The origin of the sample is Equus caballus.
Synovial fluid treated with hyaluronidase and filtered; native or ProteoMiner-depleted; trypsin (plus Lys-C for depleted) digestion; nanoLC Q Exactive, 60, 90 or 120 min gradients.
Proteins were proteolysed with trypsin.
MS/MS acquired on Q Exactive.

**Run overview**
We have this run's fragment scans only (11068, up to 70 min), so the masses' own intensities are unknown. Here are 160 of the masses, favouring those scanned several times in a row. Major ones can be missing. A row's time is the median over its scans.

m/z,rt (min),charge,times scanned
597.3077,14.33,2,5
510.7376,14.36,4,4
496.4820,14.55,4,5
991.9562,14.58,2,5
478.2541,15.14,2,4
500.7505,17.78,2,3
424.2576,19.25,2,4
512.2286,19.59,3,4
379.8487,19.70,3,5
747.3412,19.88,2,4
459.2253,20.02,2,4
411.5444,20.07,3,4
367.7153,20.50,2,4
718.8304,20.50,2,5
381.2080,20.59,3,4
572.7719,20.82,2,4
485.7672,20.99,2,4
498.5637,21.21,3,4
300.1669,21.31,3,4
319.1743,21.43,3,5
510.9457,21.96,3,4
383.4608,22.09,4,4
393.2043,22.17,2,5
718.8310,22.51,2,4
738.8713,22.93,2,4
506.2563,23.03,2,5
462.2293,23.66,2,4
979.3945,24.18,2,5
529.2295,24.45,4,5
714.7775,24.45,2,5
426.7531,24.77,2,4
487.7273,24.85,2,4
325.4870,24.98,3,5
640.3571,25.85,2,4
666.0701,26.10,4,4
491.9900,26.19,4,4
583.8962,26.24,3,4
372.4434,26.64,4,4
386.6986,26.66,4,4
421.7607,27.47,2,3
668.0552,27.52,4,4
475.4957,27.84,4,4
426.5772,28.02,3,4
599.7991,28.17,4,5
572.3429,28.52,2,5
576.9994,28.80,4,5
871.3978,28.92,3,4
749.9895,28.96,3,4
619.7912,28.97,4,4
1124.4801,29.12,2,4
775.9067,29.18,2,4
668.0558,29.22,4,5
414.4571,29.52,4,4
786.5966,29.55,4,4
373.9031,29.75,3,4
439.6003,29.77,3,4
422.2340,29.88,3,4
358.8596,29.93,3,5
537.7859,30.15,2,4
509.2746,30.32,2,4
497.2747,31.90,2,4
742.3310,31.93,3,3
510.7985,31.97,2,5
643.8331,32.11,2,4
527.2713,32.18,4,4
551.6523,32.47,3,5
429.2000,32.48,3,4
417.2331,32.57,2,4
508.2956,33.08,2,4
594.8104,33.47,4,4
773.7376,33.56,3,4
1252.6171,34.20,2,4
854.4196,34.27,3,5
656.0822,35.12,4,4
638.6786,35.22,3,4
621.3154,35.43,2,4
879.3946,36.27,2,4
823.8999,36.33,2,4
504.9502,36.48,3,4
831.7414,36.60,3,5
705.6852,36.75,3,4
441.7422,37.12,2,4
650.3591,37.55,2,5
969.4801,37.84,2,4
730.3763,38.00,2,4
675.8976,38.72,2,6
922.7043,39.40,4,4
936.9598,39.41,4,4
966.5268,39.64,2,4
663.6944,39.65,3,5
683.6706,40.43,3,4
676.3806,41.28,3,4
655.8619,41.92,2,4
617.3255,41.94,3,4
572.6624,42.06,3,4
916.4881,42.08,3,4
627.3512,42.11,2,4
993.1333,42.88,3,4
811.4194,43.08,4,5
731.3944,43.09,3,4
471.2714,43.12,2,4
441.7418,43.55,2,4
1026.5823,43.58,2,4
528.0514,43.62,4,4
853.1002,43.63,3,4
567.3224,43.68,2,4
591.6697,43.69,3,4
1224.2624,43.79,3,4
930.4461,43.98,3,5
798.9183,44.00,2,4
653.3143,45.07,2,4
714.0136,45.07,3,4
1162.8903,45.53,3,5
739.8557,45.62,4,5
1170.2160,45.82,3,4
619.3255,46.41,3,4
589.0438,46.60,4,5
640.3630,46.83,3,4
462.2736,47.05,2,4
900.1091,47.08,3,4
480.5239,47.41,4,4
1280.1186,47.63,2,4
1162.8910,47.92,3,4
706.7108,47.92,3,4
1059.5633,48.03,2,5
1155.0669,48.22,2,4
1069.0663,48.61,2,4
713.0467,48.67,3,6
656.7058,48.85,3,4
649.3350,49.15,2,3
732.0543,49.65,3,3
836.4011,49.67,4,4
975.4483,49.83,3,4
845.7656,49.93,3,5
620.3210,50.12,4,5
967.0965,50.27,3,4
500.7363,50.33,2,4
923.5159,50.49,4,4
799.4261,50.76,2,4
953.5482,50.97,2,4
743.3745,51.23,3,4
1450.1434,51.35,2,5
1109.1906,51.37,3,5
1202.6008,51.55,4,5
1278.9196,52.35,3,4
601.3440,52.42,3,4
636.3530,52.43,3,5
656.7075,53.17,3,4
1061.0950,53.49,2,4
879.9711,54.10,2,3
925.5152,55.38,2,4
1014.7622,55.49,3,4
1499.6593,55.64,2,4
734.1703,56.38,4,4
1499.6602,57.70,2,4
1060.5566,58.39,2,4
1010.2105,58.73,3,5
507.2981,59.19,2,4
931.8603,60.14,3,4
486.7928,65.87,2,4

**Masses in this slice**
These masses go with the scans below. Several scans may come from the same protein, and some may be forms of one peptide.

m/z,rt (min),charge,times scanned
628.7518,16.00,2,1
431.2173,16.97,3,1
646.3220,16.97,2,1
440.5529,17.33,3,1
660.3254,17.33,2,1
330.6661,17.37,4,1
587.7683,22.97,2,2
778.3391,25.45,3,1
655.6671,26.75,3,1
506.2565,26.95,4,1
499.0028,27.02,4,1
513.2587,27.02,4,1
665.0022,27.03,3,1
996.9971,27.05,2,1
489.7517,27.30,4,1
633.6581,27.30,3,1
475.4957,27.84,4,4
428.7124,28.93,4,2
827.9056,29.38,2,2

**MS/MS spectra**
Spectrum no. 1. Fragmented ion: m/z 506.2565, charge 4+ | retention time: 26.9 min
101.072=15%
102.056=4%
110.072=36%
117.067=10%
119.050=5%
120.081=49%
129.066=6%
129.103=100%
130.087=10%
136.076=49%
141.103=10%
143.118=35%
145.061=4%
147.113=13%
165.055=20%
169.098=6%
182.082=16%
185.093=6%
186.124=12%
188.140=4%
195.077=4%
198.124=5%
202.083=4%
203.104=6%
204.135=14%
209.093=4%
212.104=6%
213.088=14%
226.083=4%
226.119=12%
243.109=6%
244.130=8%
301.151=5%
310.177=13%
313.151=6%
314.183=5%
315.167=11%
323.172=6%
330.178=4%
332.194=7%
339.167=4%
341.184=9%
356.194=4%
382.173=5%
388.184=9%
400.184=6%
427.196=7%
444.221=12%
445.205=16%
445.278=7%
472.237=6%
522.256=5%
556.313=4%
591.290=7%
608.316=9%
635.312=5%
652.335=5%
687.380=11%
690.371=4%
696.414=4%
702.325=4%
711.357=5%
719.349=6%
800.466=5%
Proposed peptide: (+57.02)-SGKDPNHFRPHGLPDKY
ID confidence: more likely than not
Close rivals: -
Explained peaks: y1 = 182.082; y2 = 310.177; y4 = 522.256; b1 = 145.061; b2 = 202.083; b3 = 330.178; b4 = 445.205; b11³⁺ = 444.221; b3-NH3 = 313.151; b4-H2O = 427.196; a1 = 117.067; GKD internal = 301.151; KDP internal = 341.184; PNHFR internal = 652.335; imm(H) = 110.072; imm(F) = 120.081; imm(Y) = 136.076

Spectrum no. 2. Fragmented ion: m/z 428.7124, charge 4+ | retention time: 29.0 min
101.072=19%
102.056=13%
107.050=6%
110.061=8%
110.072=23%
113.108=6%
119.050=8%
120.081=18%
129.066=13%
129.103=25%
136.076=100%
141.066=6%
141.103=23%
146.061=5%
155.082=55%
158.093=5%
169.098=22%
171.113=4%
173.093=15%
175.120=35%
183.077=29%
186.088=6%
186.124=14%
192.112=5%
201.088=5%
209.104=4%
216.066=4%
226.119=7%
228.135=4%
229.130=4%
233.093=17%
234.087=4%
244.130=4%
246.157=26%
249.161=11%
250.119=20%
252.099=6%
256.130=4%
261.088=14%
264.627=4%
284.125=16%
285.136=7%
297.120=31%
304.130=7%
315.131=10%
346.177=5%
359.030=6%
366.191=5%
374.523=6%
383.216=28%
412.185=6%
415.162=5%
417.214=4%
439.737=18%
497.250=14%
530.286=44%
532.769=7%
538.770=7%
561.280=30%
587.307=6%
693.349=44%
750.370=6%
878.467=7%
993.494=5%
Proposed peptide: EANYIGADK(+57.02)YFHAR
ID confidence: more likely than not
Close rivals: -
Explained peaks: y1 = 175.120; y2 = 246.157; y3 = 383.216; y3²⁺ = 192.112; y4 = 530.286; y5 = 693.349; y6 = 878.467; y6²⁺ = 439.737; y7 = 993.494; y7²⁺ = 497.250; y8²⁺ = 532.769; y9²⁺ = 561.280; y9³⁺ = 374.523; b2 = 201.088; b3 = 315.131; y1-NH3 = 158.093; y2-NH3 = 229.130; y3-NH3 = 366.191; b2-H2O = 183.077; b3-H2O = 297.120; a1 = 102.056; a2 = 173.093; GA-CO internal = 101.072; GA internal = 129.066; IG internal = 171.113; AN internal = 186.088; HA internal = 209.104; FH internal = 285.136; imm(H) = 110.072; imm(F) = 120.081; imm(Y) = 136.076

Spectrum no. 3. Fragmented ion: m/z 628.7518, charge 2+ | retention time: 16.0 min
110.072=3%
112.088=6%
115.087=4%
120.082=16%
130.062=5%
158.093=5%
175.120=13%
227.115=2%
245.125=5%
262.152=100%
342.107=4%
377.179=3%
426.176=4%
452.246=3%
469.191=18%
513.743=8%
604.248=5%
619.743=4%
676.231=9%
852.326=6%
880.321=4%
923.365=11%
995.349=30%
Proposed peptide: FGDSGHGAEDSR + a sodium ion in place of a proton (+21.982 Da) (site open)
ID confidence: about even
Close rivals: -
Explained peaks: y1 = 175.120; y2 = 262.152; y3 = 377.179; b3 = 342.107; b9 = 880.321; b10 = 995.349; y1-NH3 = 158.093; y2-NH3 = 245.125; a9 = 852.326; prec-H2O²⁺ = 619.743; imm(H) = 110.072; imm(R-NH3) = 112.088; imm(F) = 120.082

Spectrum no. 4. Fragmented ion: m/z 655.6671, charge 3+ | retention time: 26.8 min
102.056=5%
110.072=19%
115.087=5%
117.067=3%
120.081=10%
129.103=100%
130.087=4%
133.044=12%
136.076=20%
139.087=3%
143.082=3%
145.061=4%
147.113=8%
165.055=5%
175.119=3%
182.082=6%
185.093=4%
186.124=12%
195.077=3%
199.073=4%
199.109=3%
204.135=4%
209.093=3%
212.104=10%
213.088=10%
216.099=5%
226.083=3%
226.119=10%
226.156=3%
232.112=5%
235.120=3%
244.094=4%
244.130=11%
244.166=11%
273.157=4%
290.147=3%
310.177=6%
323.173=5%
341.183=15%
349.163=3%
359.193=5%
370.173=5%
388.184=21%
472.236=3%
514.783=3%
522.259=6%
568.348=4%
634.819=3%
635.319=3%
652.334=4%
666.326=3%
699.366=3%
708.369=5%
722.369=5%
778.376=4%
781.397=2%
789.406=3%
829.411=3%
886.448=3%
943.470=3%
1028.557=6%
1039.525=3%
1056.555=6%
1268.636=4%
Proposed peptide: SGKDPNHFRPHGLPDKY
ID confidence: almost certain
Close rivals: -
Explained peaks: y1 = 182.082; y2 = 310.177; y4 = 522.259; y13²⁺ = 789.406; b2 = 145.061; b3 = 273.157; b4 = 388.184; b13²⁺ = 722.369; b4-H2O = 370.173; a2 = 117.067; KDP internal = 341.183; PNH internal = 349.163; PNHFR internal = 652.334; imm(H) = 110.072; imm(F) = 120.081; imm(Y) = 136.076

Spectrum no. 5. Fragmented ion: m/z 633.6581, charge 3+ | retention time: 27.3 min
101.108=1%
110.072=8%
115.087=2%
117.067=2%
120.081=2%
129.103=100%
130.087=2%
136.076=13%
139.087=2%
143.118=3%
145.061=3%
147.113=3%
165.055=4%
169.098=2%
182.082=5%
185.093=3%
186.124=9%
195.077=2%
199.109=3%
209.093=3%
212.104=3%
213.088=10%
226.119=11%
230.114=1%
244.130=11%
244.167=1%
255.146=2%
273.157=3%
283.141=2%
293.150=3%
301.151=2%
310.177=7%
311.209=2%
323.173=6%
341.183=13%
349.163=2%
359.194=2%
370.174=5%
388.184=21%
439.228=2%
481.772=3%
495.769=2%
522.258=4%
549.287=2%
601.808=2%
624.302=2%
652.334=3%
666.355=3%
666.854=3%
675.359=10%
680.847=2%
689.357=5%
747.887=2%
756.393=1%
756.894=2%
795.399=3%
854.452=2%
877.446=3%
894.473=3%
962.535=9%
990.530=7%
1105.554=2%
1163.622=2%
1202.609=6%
Proposed peptide: SGKDPNHFRPAGLPDKY
ID confidence: highly likely
Close rivals: -
Explained peaks: y1 = 182.082; y2 = 310.177; y4 = 522.258; y10 = 1163.622; y13²⁺ = 756.393; b2 = 145.061; b3 = 273.157; b4 = 388.184; b13²⁺ = 689.357; b15²⁺ = 795.399; y2-NH3 = 293.150; y13-NH3²⁺ = 747.887; b3-H2O = 255.146; b4-H2O = 370.174; b12-NH3²⁺ = 624.302; b13-NH3²⁺ = 680.847; a2 = 117.067; PAG internal = 226.119; GKD internal = 301.151; KDP internal = 341.183; PNH internal = 349.163; PNHFR internal = 652.334; imm(K) = 101.108; imm(H) = 110.072; imm(F) = 120.081; imm(Y) = 136.076; y13²⁺ M+1 = 756.894

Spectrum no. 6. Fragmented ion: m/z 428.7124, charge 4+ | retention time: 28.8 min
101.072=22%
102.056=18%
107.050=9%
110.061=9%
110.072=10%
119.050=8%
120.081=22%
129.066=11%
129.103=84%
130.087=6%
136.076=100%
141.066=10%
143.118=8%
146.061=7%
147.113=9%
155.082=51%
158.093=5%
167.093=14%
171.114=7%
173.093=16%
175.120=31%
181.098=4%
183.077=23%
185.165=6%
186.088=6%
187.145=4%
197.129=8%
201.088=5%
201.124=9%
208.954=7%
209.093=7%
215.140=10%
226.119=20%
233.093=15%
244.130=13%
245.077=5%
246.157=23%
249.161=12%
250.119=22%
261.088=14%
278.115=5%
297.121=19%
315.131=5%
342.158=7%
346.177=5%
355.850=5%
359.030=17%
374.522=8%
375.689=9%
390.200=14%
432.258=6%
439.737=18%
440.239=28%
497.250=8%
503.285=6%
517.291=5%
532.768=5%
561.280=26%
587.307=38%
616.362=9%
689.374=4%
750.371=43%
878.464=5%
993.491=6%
Proposed peptide: EANYIGADKYFH(+57.02)AR
ID confidence: highly likely
Close rivals: -
Explained peaks: y1 = 175.120; y2 = 246.157; y3 = 440.239; y4 = 587.307; y5 = 750.371; y5²⁺ = 375.689; y6 = 878.464; y6²⁺ = 439.737; y7 = 993.491; y7²⁺ = 497.250; y8²⁺ = 532.768; y9²⁺ = 561.280; y9³⁺ = 374.522; b2 = 201.088; b3 = 315.131; y1-NH3 = 158.093; b2-H2O = 183.077; b3-H2O = 297.121; a1 = 102.056; a2 = 173.093; GA-CO internal = 101.072; GA internal = 129.066; IG-CO internal = 143.118; IG internal = 171.114; AN internal = 186.088; DK internal = 244.130; NY-CO internal = 250.119; NY internal = 278.115; FH(+57.02) internal = 342.158; imm(H) = 110.072; imm(F) = 120.081; imm(Y) = 136.076

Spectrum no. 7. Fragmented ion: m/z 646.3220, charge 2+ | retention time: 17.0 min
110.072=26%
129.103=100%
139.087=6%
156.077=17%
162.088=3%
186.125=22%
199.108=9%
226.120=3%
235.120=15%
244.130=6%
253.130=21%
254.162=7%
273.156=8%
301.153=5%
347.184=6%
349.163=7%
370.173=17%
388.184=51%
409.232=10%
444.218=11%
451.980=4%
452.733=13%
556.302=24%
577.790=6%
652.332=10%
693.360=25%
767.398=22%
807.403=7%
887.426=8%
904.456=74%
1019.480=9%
Relative to scan 4, the neutral mass is about 673.35 Da lighter. The peaks in common include scan 4's b3 and b4. Shifted by that mass, divided by the ion's charge: that scan's y13²⁺ to 452.733 (y7²⁺ here).
Proposed peptide: SGKDPNHFRPH
ID confidence: almost certain
Close rivals: -
Explained peaks: y1 = 156.077; y2 = 253.130; y3 = 409.232; y4 = 556.302; y5 = 693.360; y5²⁺ = 347.184; y6 = 807.403; y7 = 904.456; y7²⁺ = 452.733; y8 = 1019.480; b3 = 273.156; b4 = 388.184; y2-H2O = 235.120; y7-NH3 = 887.426; y7-NH3²⁺ = 444.218; b4-H2O = 370.173; GK internal = 186.125; KD internal = 244.130; RP internal = 254.162; GKD internal = 301.153; PNH internal = 349.163; PNHFR internal = 652.332; imm(H) = 110.072

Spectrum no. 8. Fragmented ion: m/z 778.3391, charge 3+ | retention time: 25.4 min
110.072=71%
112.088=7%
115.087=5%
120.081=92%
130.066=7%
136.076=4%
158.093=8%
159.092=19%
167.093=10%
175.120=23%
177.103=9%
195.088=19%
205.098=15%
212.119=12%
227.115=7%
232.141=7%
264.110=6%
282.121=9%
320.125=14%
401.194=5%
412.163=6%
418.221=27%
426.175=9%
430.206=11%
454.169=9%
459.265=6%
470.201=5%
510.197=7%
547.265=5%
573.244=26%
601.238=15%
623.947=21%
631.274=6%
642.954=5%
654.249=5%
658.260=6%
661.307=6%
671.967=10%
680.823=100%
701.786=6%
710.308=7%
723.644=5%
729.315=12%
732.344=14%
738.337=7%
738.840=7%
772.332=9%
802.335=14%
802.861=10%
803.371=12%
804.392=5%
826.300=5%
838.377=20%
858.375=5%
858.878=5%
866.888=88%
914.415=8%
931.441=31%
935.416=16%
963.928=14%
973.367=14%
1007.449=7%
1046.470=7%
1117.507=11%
Proposed peptide: FGDSGHGAEDSRADQAANEWGR
ID confidence: almost certain
Close rivals: -
Explained peaks: y1 = 175.120; y2 = 232.141; y3 = 418.221; y4 = 547.265; y5 = 661.307; y6 = 732.344; y8 = 931.441; y9 = 1046.470; y10 = 1117.507; y12²⁺ = 680.823; y13²⁺ = 738.337; y14²⁺ = 802.861; y15²⁺ = 838.377; y16²⁺ = 866.888; y17²⁺ = 935.416; y18²⁺ = 963.928; y19²⁺ = 1007.449; y19³⁺ = 671.967; y20³⁺ = 710.308; y21³⁺ = 729.315; b2 = 205.098; b3 = 320.125; b6 = 601.238; b7 = 658.260; b10 = 973.367; b14²⁺ = 701.786; y1-NH3 = 158.093; y3-NH3 = 401.194; y8-NH3 = 914.415; y16-NH3²⁺ = 858.375; a2 = 177.103; a6 = 573.244; prec-H2O³⁺ = 772.332; GH-CO internal = 167.093; GH internal = 195.088; SGH-H2O internal = 264.110; SGH internal = 282.121; DSRA internal = 430.206; imm(H) = 110.072; imm(R-NH3) = 112.088; imm(F) = 120.081; imm(W) = 159.092; y13²⁺ M+1 = 738.840; y16-NH3²⁺ M+1 = 858.878

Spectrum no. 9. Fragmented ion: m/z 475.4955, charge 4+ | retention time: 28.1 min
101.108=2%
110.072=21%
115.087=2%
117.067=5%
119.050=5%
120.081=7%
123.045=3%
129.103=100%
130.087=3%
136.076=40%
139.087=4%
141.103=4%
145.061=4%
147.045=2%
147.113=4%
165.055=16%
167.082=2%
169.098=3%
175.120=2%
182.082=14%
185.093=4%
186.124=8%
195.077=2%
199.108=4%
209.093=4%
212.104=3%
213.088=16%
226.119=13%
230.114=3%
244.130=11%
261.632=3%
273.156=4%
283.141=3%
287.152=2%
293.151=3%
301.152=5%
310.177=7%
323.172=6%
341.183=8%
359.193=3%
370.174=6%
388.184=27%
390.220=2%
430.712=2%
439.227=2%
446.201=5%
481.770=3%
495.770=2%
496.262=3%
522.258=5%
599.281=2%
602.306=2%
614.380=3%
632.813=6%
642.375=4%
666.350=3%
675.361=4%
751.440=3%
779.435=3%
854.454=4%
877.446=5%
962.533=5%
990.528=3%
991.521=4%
Same neutral mass as scan 5, in a different charge state. The peaks in common include that scan's b2, b3, b4, y1, y2 and y4.
Proposed peptide: SGKDPNHFRPAGLPDKY
ID confidence: almost certain
Close rivals: -
Explained peaks: y1 = 182.082; y2 = 310.177; y4 = 522.258; y4²⁺ = 261.632; b2 = 145.061; b3 = 273.156; b4 = 388.184; b6 = 599.281; b12²⁺ = 632.813; y2-NH3 = 293.151; b4-H2O = 370.174; a2 = 117.067; PAG internal = 226.119; GKD internal = 301.152; KDP internal = 341.183; imm(K) = 101.108; imm(H) = 110.072; imm(F) = 120.081; imm(Y) = 136.076

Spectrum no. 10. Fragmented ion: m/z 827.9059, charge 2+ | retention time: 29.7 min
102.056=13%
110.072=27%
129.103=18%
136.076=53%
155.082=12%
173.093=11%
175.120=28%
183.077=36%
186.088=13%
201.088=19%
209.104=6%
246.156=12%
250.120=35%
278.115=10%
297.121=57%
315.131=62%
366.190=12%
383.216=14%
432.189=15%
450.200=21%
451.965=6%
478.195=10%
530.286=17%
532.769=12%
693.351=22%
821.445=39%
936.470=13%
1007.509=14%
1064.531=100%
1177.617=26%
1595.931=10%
Compared with scan 6, this peptide measures about 57.02 Da lighter. Recurring here: that scan's b2, b3, y1 and y2. Shifted by that mass: that scan's y3 to 383.216, y4 to 530.286, y5 to 693.351, y6 to 821.445, y7 to 936.470.
Proposed peptide: EANYIGADKYFHAR
ID confidence: almost certain
Close rivals: -
Explained peaks: y1 = 175.120; y2 = 246.156; y3 = 383.216; y4 = 530.286; y5 = 693.351; y6 = 821.445; y7 = 936.470; y8 = 1007.509; y9 = 1064.531; y9²⁺ = 532.769; y10 = 1177.617; b2 = 201.088; b3 = 315.131; b4 = 478.195; y3-NH3 = 366.190; b2-H2O = 183.077; b3-H2O = 297.121; a1 = 102.056; a2 = 173.093; a4 = 450.200; AN internal = 186.088; HA internal = 209.104; NY-CO internal = 250.120; NY internal = 278.115; imm(H) = 110.072; imm(Y) = 136.076

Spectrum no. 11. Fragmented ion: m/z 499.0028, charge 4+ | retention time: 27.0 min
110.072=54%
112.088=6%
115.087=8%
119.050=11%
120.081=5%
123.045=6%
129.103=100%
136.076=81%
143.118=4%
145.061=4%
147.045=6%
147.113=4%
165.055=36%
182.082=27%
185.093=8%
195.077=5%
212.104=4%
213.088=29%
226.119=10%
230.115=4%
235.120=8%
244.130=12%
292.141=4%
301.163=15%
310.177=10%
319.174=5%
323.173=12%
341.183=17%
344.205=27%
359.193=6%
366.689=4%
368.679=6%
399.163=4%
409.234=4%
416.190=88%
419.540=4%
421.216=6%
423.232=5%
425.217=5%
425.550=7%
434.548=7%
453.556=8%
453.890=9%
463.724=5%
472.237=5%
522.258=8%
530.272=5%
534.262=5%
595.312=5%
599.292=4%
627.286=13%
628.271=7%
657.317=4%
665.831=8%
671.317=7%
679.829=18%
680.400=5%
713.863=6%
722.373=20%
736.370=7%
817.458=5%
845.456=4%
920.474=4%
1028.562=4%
Proposed peptide: SGRDPNHFRPHGLPDKY
ID confidence: almost certain
Close rivals: -
Explained peaks: y1 = 182.082; y2 = 310.177; y4 = 522.258; b2 = 145.061; b3 = 301.163; b4 = 416.190; b6 = 627.286; b9²⁺ = 534.262; b11³⁺ = 434.548; b12²⁺ = 679.829; b12³⁺ = 453.556; b13²⁺ = 736.370; b4-NH3 = 399.163; b12-NH3²⁺ = 671.317; a6 = 599.292; DP-CO internal = 185.093; PN internal = 212.104; DP internal = 213.088; PH internal = 235.120; DK internal = 244.130; PHG internal = 292.141; PDK internal = 341.183; imm(H) = 110.072; imm(R-NH3) = 112.088; imm(F) = 120.081; imm(Y) = 136.076; b12³⁺ M+1 = 453.890

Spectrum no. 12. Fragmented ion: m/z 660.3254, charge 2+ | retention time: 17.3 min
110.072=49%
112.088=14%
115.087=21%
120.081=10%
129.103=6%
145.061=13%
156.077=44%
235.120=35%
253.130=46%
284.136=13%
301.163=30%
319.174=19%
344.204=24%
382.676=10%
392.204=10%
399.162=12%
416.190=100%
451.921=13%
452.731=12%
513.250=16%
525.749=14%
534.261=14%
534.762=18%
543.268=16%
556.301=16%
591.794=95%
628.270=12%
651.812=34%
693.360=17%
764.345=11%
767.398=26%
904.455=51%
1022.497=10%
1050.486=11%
Compared with scan 11, the neutral mass is about 673.35 Da lighter. Shared peaks include that scan's b2, b3, b4 and b9²⁺.
Proposed peptide: SGRDPNHFRPH
ID confidence: almost certain
Close rivals: -
Explained peaks: y1 = 156.077; y2 = 253.130; y4 = 556.301; y5 = 693.360; y7 = 904.455; y7²⁺ = 452.731; b2 = 145.061; b3 = 301.163; b4 = 416.190; b7 = 764.345; b7²⁺ = 382.676; b9²⁺ = 534.261; y2-H2O = 235.120; y3-NH3 = 392.204; b3-NH3 = 284.136; b4-NH3 = 399.162; b9-NH3 = 1050.486; b9-NH3²⁺ = 525.749; prec-NH3²⁺ = 651.812; imm(H) = 110.072; imm(R-NH3) = 112.088; imm(F) = 120.081; b9²⁺ M+1 = 534.762

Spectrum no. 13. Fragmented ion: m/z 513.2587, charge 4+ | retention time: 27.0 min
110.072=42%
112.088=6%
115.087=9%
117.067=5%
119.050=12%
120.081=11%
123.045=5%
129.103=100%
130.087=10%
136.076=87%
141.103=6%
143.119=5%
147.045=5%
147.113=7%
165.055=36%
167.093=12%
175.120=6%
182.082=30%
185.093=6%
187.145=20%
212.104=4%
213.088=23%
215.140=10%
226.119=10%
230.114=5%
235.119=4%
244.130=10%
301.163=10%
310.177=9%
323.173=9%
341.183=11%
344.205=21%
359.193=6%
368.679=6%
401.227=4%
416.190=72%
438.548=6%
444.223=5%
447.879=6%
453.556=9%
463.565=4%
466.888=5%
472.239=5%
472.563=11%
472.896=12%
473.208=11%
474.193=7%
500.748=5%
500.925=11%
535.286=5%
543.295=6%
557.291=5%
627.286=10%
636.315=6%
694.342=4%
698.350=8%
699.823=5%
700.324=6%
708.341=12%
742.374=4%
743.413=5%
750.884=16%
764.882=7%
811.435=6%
Proposed peptide: SGRDPNHFRPH(+57.02)GLPDKY
ID confidence: less likely
Close rivals: SGRDPNH(+57.02)FRPHGLPDKY [less likely]
Explained peaks for the leading candidate: y1 = 182.082; y2 = 310.177; b3 = 301.163; b4 = 416.190; b6 = 627.286; b11³⁺ = 453.556; b12²⁺ = 708.341; b12³⁺ = 472.563; b13²⁺ = 764.882; b12-NH3²⁺ = 699.823; a2 = 117.067; PDK internal = 341.183; imm(H) = 110.072; imm(R-NH3) = 112.088; imm(F) = 120.081; imm(Y) = 136.076; b12³⁺ M+1 = 472.896; b12-NH3²⁺ M+1 = 700.324

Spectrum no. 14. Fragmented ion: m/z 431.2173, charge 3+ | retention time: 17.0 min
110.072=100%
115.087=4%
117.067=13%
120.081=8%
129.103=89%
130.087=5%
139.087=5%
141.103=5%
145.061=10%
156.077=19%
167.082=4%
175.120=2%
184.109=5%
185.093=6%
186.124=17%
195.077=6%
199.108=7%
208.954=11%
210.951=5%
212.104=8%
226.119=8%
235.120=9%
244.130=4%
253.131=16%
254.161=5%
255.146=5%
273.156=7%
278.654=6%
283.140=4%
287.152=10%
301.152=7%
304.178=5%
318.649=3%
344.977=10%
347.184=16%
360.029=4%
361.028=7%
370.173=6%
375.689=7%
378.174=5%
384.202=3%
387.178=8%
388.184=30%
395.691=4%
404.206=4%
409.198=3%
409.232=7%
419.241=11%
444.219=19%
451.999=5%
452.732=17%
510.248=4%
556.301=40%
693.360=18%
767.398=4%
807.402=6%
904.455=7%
The same neutral mass as scan 7, in a different charge state and at about the same time. Recurring here: that scan's y2, y3, y4, y5, y5²⁺, y6, y7 and y7²⁺.
Proposed peptide: SGKDPNHFRPH
ID confidence: almost certain
Close rivals: -
Explained peaks: y1 = 156.077; y2 = 253.131; y3 = 409.232; y4 = 556.301; y4²⁺ = 278.654; y5 = 693.360; y5²⁺ = 347.184; y6 = 807.402; y6²⁺ = 404.206; y7 = 904.455; y7²⁺ = 452.732; y8²⁺ = 510.248; b2 = 145.061; b3 = 273.156; b4 = 388.184; y2-H2O = 235.120; y6-NH3²⁺ = 395.691; y7-NH3²⁺ = 444.219; b3-H2O = 255.146; b4-H2O = 370.173; a2 = 117.067; PN-CO internal = 184.109; GK internal = 186.124; PN internal = 212.104; KD internal = 244.130; RP internal = 254.161; GKD internal = 301.152; FR internal = 304.178; imm(H) = 110.072; imm(F) = 120.081

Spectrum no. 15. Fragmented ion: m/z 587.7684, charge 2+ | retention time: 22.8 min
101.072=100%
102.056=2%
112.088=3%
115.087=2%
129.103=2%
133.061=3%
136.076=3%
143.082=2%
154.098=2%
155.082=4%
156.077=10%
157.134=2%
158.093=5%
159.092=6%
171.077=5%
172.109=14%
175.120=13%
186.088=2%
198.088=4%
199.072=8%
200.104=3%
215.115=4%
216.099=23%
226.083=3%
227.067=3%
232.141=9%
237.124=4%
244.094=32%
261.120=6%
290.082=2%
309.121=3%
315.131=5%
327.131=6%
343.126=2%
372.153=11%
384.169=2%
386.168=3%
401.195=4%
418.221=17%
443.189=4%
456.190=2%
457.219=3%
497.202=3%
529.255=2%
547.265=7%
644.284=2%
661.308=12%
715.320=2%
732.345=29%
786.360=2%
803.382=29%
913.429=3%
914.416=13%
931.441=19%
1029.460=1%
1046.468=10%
Against scan 8, this peptide measures about 1158.47 Da lighter. Shared peaks include that scan's y1, y2, y3, y4, y5, y6, y8 and y9.
Proposed peptide: (+57.02)-ADQAANEWGR
ID confidence: highly likely
Close rivals: -
Explained peaks: y1 = 175.120; y2 = 232.141; y3 = 418.221; y4 = 547.265; y5 = 661.308; y6 = 732.345; y7 = 803.382; y8 = 931.441; y9 = 1046.468; b2 = 244.094; b3 = 372.153; b4 = 443.189; y1-NH3 = 158.093; y2-NH3 = 215.115; y3-NH3 = 401.195; y4-H2O = 529.255; y5-NH3 = 644.284; y6-NH3 = 715.320; y7-NH3 = 786.360; y8-H2O = 913.429; y8-NH3 = 914.416; y8-H2O²⁺ = 457.219; b2-H2O = 226.083; b5-NH3 = 497.202; a1 = 101.072; a2 = 216.099; AA-CO internal = 115.087; AA internal = 143.082; QA-CO internal = 172.109; AN internal = 186.088; QA internal = 200.104; DQA internal = 315.131; DQAA internal = 386.168; imm(E) = 102.056; imm(R-NH3) = 112.088; imm(W) = 159.092

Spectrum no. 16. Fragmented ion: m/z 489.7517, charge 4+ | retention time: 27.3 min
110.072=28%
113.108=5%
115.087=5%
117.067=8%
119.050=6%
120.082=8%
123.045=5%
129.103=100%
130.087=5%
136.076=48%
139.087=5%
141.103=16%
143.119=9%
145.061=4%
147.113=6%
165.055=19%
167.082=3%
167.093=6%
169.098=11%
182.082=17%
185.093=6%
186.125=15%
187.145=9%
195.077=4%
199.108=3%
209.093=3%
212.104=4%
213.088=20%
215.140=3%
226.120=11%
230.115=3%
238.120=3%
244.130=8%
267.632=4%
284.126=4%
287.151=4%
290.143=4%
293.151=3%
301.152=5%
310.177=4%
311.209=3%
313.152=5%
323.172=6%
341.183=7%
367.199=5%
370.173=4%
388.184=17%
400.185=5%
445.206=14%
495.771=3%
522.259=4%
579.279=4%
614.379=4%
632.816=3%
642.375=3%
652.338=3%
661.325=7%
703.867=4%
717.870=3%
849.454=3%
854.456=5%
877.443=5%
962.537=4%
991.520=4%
Proposed peptide: SGKDPNH(+57.02)FRPAGLPDKY
ID confidence: less likely
Close rivals: -
Explained peaks: y1 = 182.082; y2 = 310.177; y4 = 522.259; b2 = 145.061; b4 = 388.184; b11²⁺ = 632.816; b12²⁺ = 661.325; b13²⁺ = 717.870; y2-NH3 = 293.151; b4-H2O = 370.173; a2 = 117.067; PAG internal = 226.120; GKD internal = 301.152; KDP internal = 341.183; imm(H) = 110.072; imm(F) = 120.082; imm(Y) = 136.076

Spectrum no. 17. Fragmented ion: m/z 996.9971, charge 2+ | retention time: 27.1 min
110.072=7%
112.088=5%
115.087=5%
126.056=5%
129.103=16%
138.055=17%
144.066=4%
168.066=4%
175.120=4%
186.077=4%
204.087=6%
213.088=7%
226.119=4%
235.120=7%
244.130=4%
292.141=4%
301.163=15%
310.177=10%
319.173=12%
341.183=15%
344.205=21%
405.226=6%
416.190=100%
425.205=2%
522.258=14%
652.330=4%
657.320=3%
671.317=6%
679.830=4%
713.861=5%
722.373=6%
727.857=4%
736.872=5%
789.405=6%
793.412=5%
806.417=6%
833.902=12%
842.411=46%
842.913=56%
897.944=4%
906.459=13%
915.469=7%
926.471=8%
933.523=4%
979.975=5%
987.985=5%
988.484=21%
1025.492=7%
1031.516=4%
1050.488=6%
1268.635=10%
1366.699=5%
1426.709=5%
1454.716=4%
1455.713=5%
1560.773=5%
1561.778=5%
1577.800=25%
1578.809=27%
The same neutral mass as scan 11, at another charge and at about the same time. Recurring here: that scan's b3, b4, b12²⁺, y2 and y4.
Proposed peptide: SGRDPNHFRPHGLPDKY
ID confidence: almost certain
Close rivals: -
Explained peaks: y2 = 310.177; y3 = 425.205; y4 = 522.258; y8 = 926.471; y11 = 1366.699; y13 = 1577.800; y13²⁺ = 789.405; b3 = 301.163; b4 = 416.190; b12²⁺ = 679.830; b15²⁺ = 842.411; b16²⁺ = 906.459; y13-NH3 = 1560.773; b9-NH3 = 1050.488; b12-NH3²⁺ = 671.317; b13-NH3 = 1454.716; b13-NH3²⁺ = 727.857; b15-NH3²⁺ = 833.902; b16-NH3²⁺ = 897.944; prec-H2O²⁺ = 987.985; prec-NH3²⁺ = 988.484; DP internal = 213.088; PH internal = 235.120; DK internal = 244.130; PHG internal = 292.141; PDK internal = 341.183; PHGL internal = 405.226; PNHFR internal = 652.330; imm(H) = 110.072; imm(R-NH3) = 112.088; b15²⁺ M+1 = 842.913; b13-NH3 M+1 = 1455.713; y13-NH3 M+1 = 1561.778; y13 M+1 = 1578.809

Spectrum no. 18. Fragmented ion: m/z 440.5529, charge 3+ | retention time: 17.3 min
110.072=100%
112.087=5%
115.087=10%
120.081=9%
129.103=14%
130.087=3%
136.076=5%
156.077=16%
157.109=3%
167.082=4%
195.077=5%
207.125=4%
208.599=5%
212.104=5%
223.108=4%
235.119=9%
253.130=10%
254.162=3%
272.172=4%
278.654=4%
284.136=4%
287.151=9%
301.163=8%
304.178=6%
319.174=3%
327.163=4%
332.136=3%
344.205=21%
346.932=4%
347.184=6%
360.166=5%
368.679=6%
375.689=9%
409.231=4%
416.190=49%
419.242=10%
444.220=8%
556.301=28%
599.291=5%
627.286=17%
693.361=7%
Same neutral mass as scan 12, at another charge and at about the same time. Shared peaks include that scan's b3, b4, y1, y2, y4 and y5.
Proposed peptide: SGRDPNHFRPH
ID confidence: almost certain
Close rivals: -
Explained peaks: y1 = 156.077; y2 = 253.130; y3 = 409.231; y4 = 556.301; y4²⁺ = 278.654; y5 = 693.361; y5²⁺ = 347.184; b3 = 301.163; b4 = 416.190; b4²⁺ = 208.599; b6 = 627.286; y2-H2O = 235.119; y7-NH3²⁺ = 444.220; b3-NH3 = 284.136; a6 = 599.291; PN internal = 212.104; RP internal = 254.162; FR internal = 304.178; imm(H) = 110.072; imm(R-NH3) = 112.087; imm(F) = 120.081

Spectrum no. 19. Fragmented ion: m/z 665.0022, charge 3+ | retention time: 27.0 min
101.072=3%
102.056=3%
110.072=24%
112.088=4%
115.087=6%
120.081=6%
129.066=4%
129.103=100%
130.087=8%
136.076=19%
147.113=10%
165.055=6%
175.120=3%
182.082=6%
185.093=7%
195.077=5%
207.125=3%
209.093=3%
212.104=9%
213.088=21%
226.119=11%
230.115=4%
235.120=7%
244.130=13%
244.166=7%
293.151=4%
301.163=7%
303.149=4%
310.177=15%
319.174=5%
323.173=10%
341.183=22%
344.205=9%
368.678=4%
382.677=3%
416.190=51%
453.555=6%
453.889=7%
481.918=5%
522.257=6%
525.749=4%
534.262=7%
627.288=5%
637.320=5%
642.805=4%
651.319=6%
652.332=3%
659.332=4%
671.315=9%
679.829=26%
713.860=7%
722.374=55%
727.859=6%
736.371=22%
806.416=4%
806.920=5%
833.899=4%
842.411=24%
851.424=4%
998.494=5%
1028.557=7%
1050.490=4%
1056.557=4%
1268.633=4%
The same neutral mass as scan 11, at another charge and at about the same time. Recurring here: that scan's b4, b6, b9²⁺, b12²⁺, b13²⁺, y1, y2 and y4.
Proposed peptide: SGRDPNHFRPHGLPDKY
ID confidence: almost certain
Close rivals: -
Explained peaks: y1 = 182.082; y2 = 310.177; y4 = 522.257; b3 = 301.163; b4 = 416.190; b6 = 627.288; b7²⁺ = 382.677; b9²⁺ = 534.262; b11²⁺ = 651.319; b12²⁺ = 679.829; b13²⁺ = 736.371; b15²⁺ = 842.411; y2-NH3 = 293.151; b9-NH3 = 1050.490; b9-NH3²⁺ = 525.749; b11-NH3²⁺ = 642.805; b12-NH3²⁺ = 671.315; b13-NH3²⁺ = 727.859; b15-NH3²⁺ = 833.899; PDK internal = 341.183; PNHFR internal = 652.332; imm(H) = 110.072; imm(R-NH3) = 112.088; imm(F) = 120.081; imm(Y) = 136.076

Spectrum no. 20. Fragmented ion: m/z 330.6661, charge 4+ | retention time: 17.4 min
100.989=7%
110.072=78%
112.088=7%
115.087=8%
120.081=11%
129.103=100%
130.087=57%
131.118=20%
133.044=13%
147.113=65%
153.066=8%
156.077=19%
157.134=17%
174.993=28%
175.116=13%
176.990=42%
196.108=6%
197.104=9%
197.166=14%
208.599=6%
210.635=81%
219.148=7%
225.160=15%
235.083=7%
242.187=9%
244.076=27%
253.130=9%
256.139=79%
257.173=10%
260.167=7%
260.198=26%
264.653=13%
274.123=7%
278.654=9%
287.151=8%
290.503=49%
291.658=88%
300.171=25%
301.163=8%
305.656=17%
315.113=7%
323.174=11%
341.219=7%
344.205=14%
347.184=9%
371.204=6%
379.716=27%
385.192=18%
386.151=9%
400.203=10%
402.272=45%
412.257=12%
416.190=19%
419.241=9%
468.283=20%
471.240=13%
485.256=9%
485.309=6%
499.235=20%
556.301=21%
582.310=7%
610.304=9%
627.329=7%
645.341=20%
Same neutral mass as scan 12, at another charge and at about the same time. Recurring here: that scan's b3, b4, y1, y2 and y4.
Proposed peptide: SGRDPNHFRPH
ID confidence: highly likely
Close rivals: -
Explained peaks: y1 = 156.077; y2 = 253.130; y4 = 556.301; y4²⁺ = 278.654; y5²⁺ = 347.184; b3 = 301.163; b4 = 416.190; b4²⁺ = 208.599; imm(H) = 110.072; imm(R-NH3) = 112.088; imm(F) = 120.081

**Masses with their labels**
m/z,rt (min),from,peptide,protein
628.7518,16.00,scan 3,"FGDSGHGAEDSR, carrying a sodium ion in place of a proton (+21.982 Da) at an undetermined site (only a guess)","a variant or close relative of SAA1, if the peptide is right"
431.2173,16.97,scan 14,SGKDPNHFRPH,SAA1
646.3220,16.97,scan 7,SGKDPNHFRPH,SAA1
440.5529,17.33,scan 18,SGRDPNHFRPH,a variant or close relative of SAA1
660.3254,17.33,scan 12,SGRDPNHFRPH,a variant or close relative of SAA1
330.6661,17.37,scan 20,SGRDPNHFRPH,a variant or close relative of SAA1
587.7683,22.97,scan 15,(+57.02)-ADQAANEWGR,SAA1
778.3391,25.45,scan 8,FGDSGHGAEDSRADQAANEWGR,a variant or close relative of SAA1
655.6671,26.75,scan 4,SGKDPNHFRPHGLPDKY,SAA1
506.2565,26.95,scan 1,(+57.02)-SGKDPNHFRPHGLPDKY (uncertain),"SAA1, if the peptide is right"
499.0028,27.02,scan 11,SGRDPNHFRPHGLPDKY,a variant or close relative of SAA1
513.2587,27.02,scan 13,SGRDPNHFRPH(+57.02)GLPDKY (only a guess),"a variant or close relative of SAA1, if the peptide is right"
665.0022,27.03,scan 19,SGRDPNHFRPHGLPDKY,a variant or close relative of SAA1
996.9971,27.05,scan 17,SGRDPNHFRPHGLPDKY,a variant or close relative of SAA1
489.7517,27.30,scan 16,SGKDPNH(+57.02)FRPAGLPDKY (only a guess),"a variant or close relative of SAA1, if the peptide is right"
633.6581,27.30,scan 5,SGKDPNHFRPAGLPDKY,a variant or close relative of SAA1
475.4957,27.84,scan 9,SGKDPNHFRPAGLPDKY,a variant or close relative of SAA1
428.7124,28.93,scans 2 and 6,EANYIGADKYFH(+57.02)AR,SAA1
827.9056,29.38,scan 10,EANYIGADKYFHAR,SAA1

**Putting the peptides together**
- Scans 4, 5, 6, 7, 8, 9, 10, 11, 12, 14, 15, 17, 18, 19 and 20: 8 peptides of Serum amyloid A protein (SAA1, P19857) or of its close relatives. Scans 1, 2, 3, 13 and 16 may belong here too.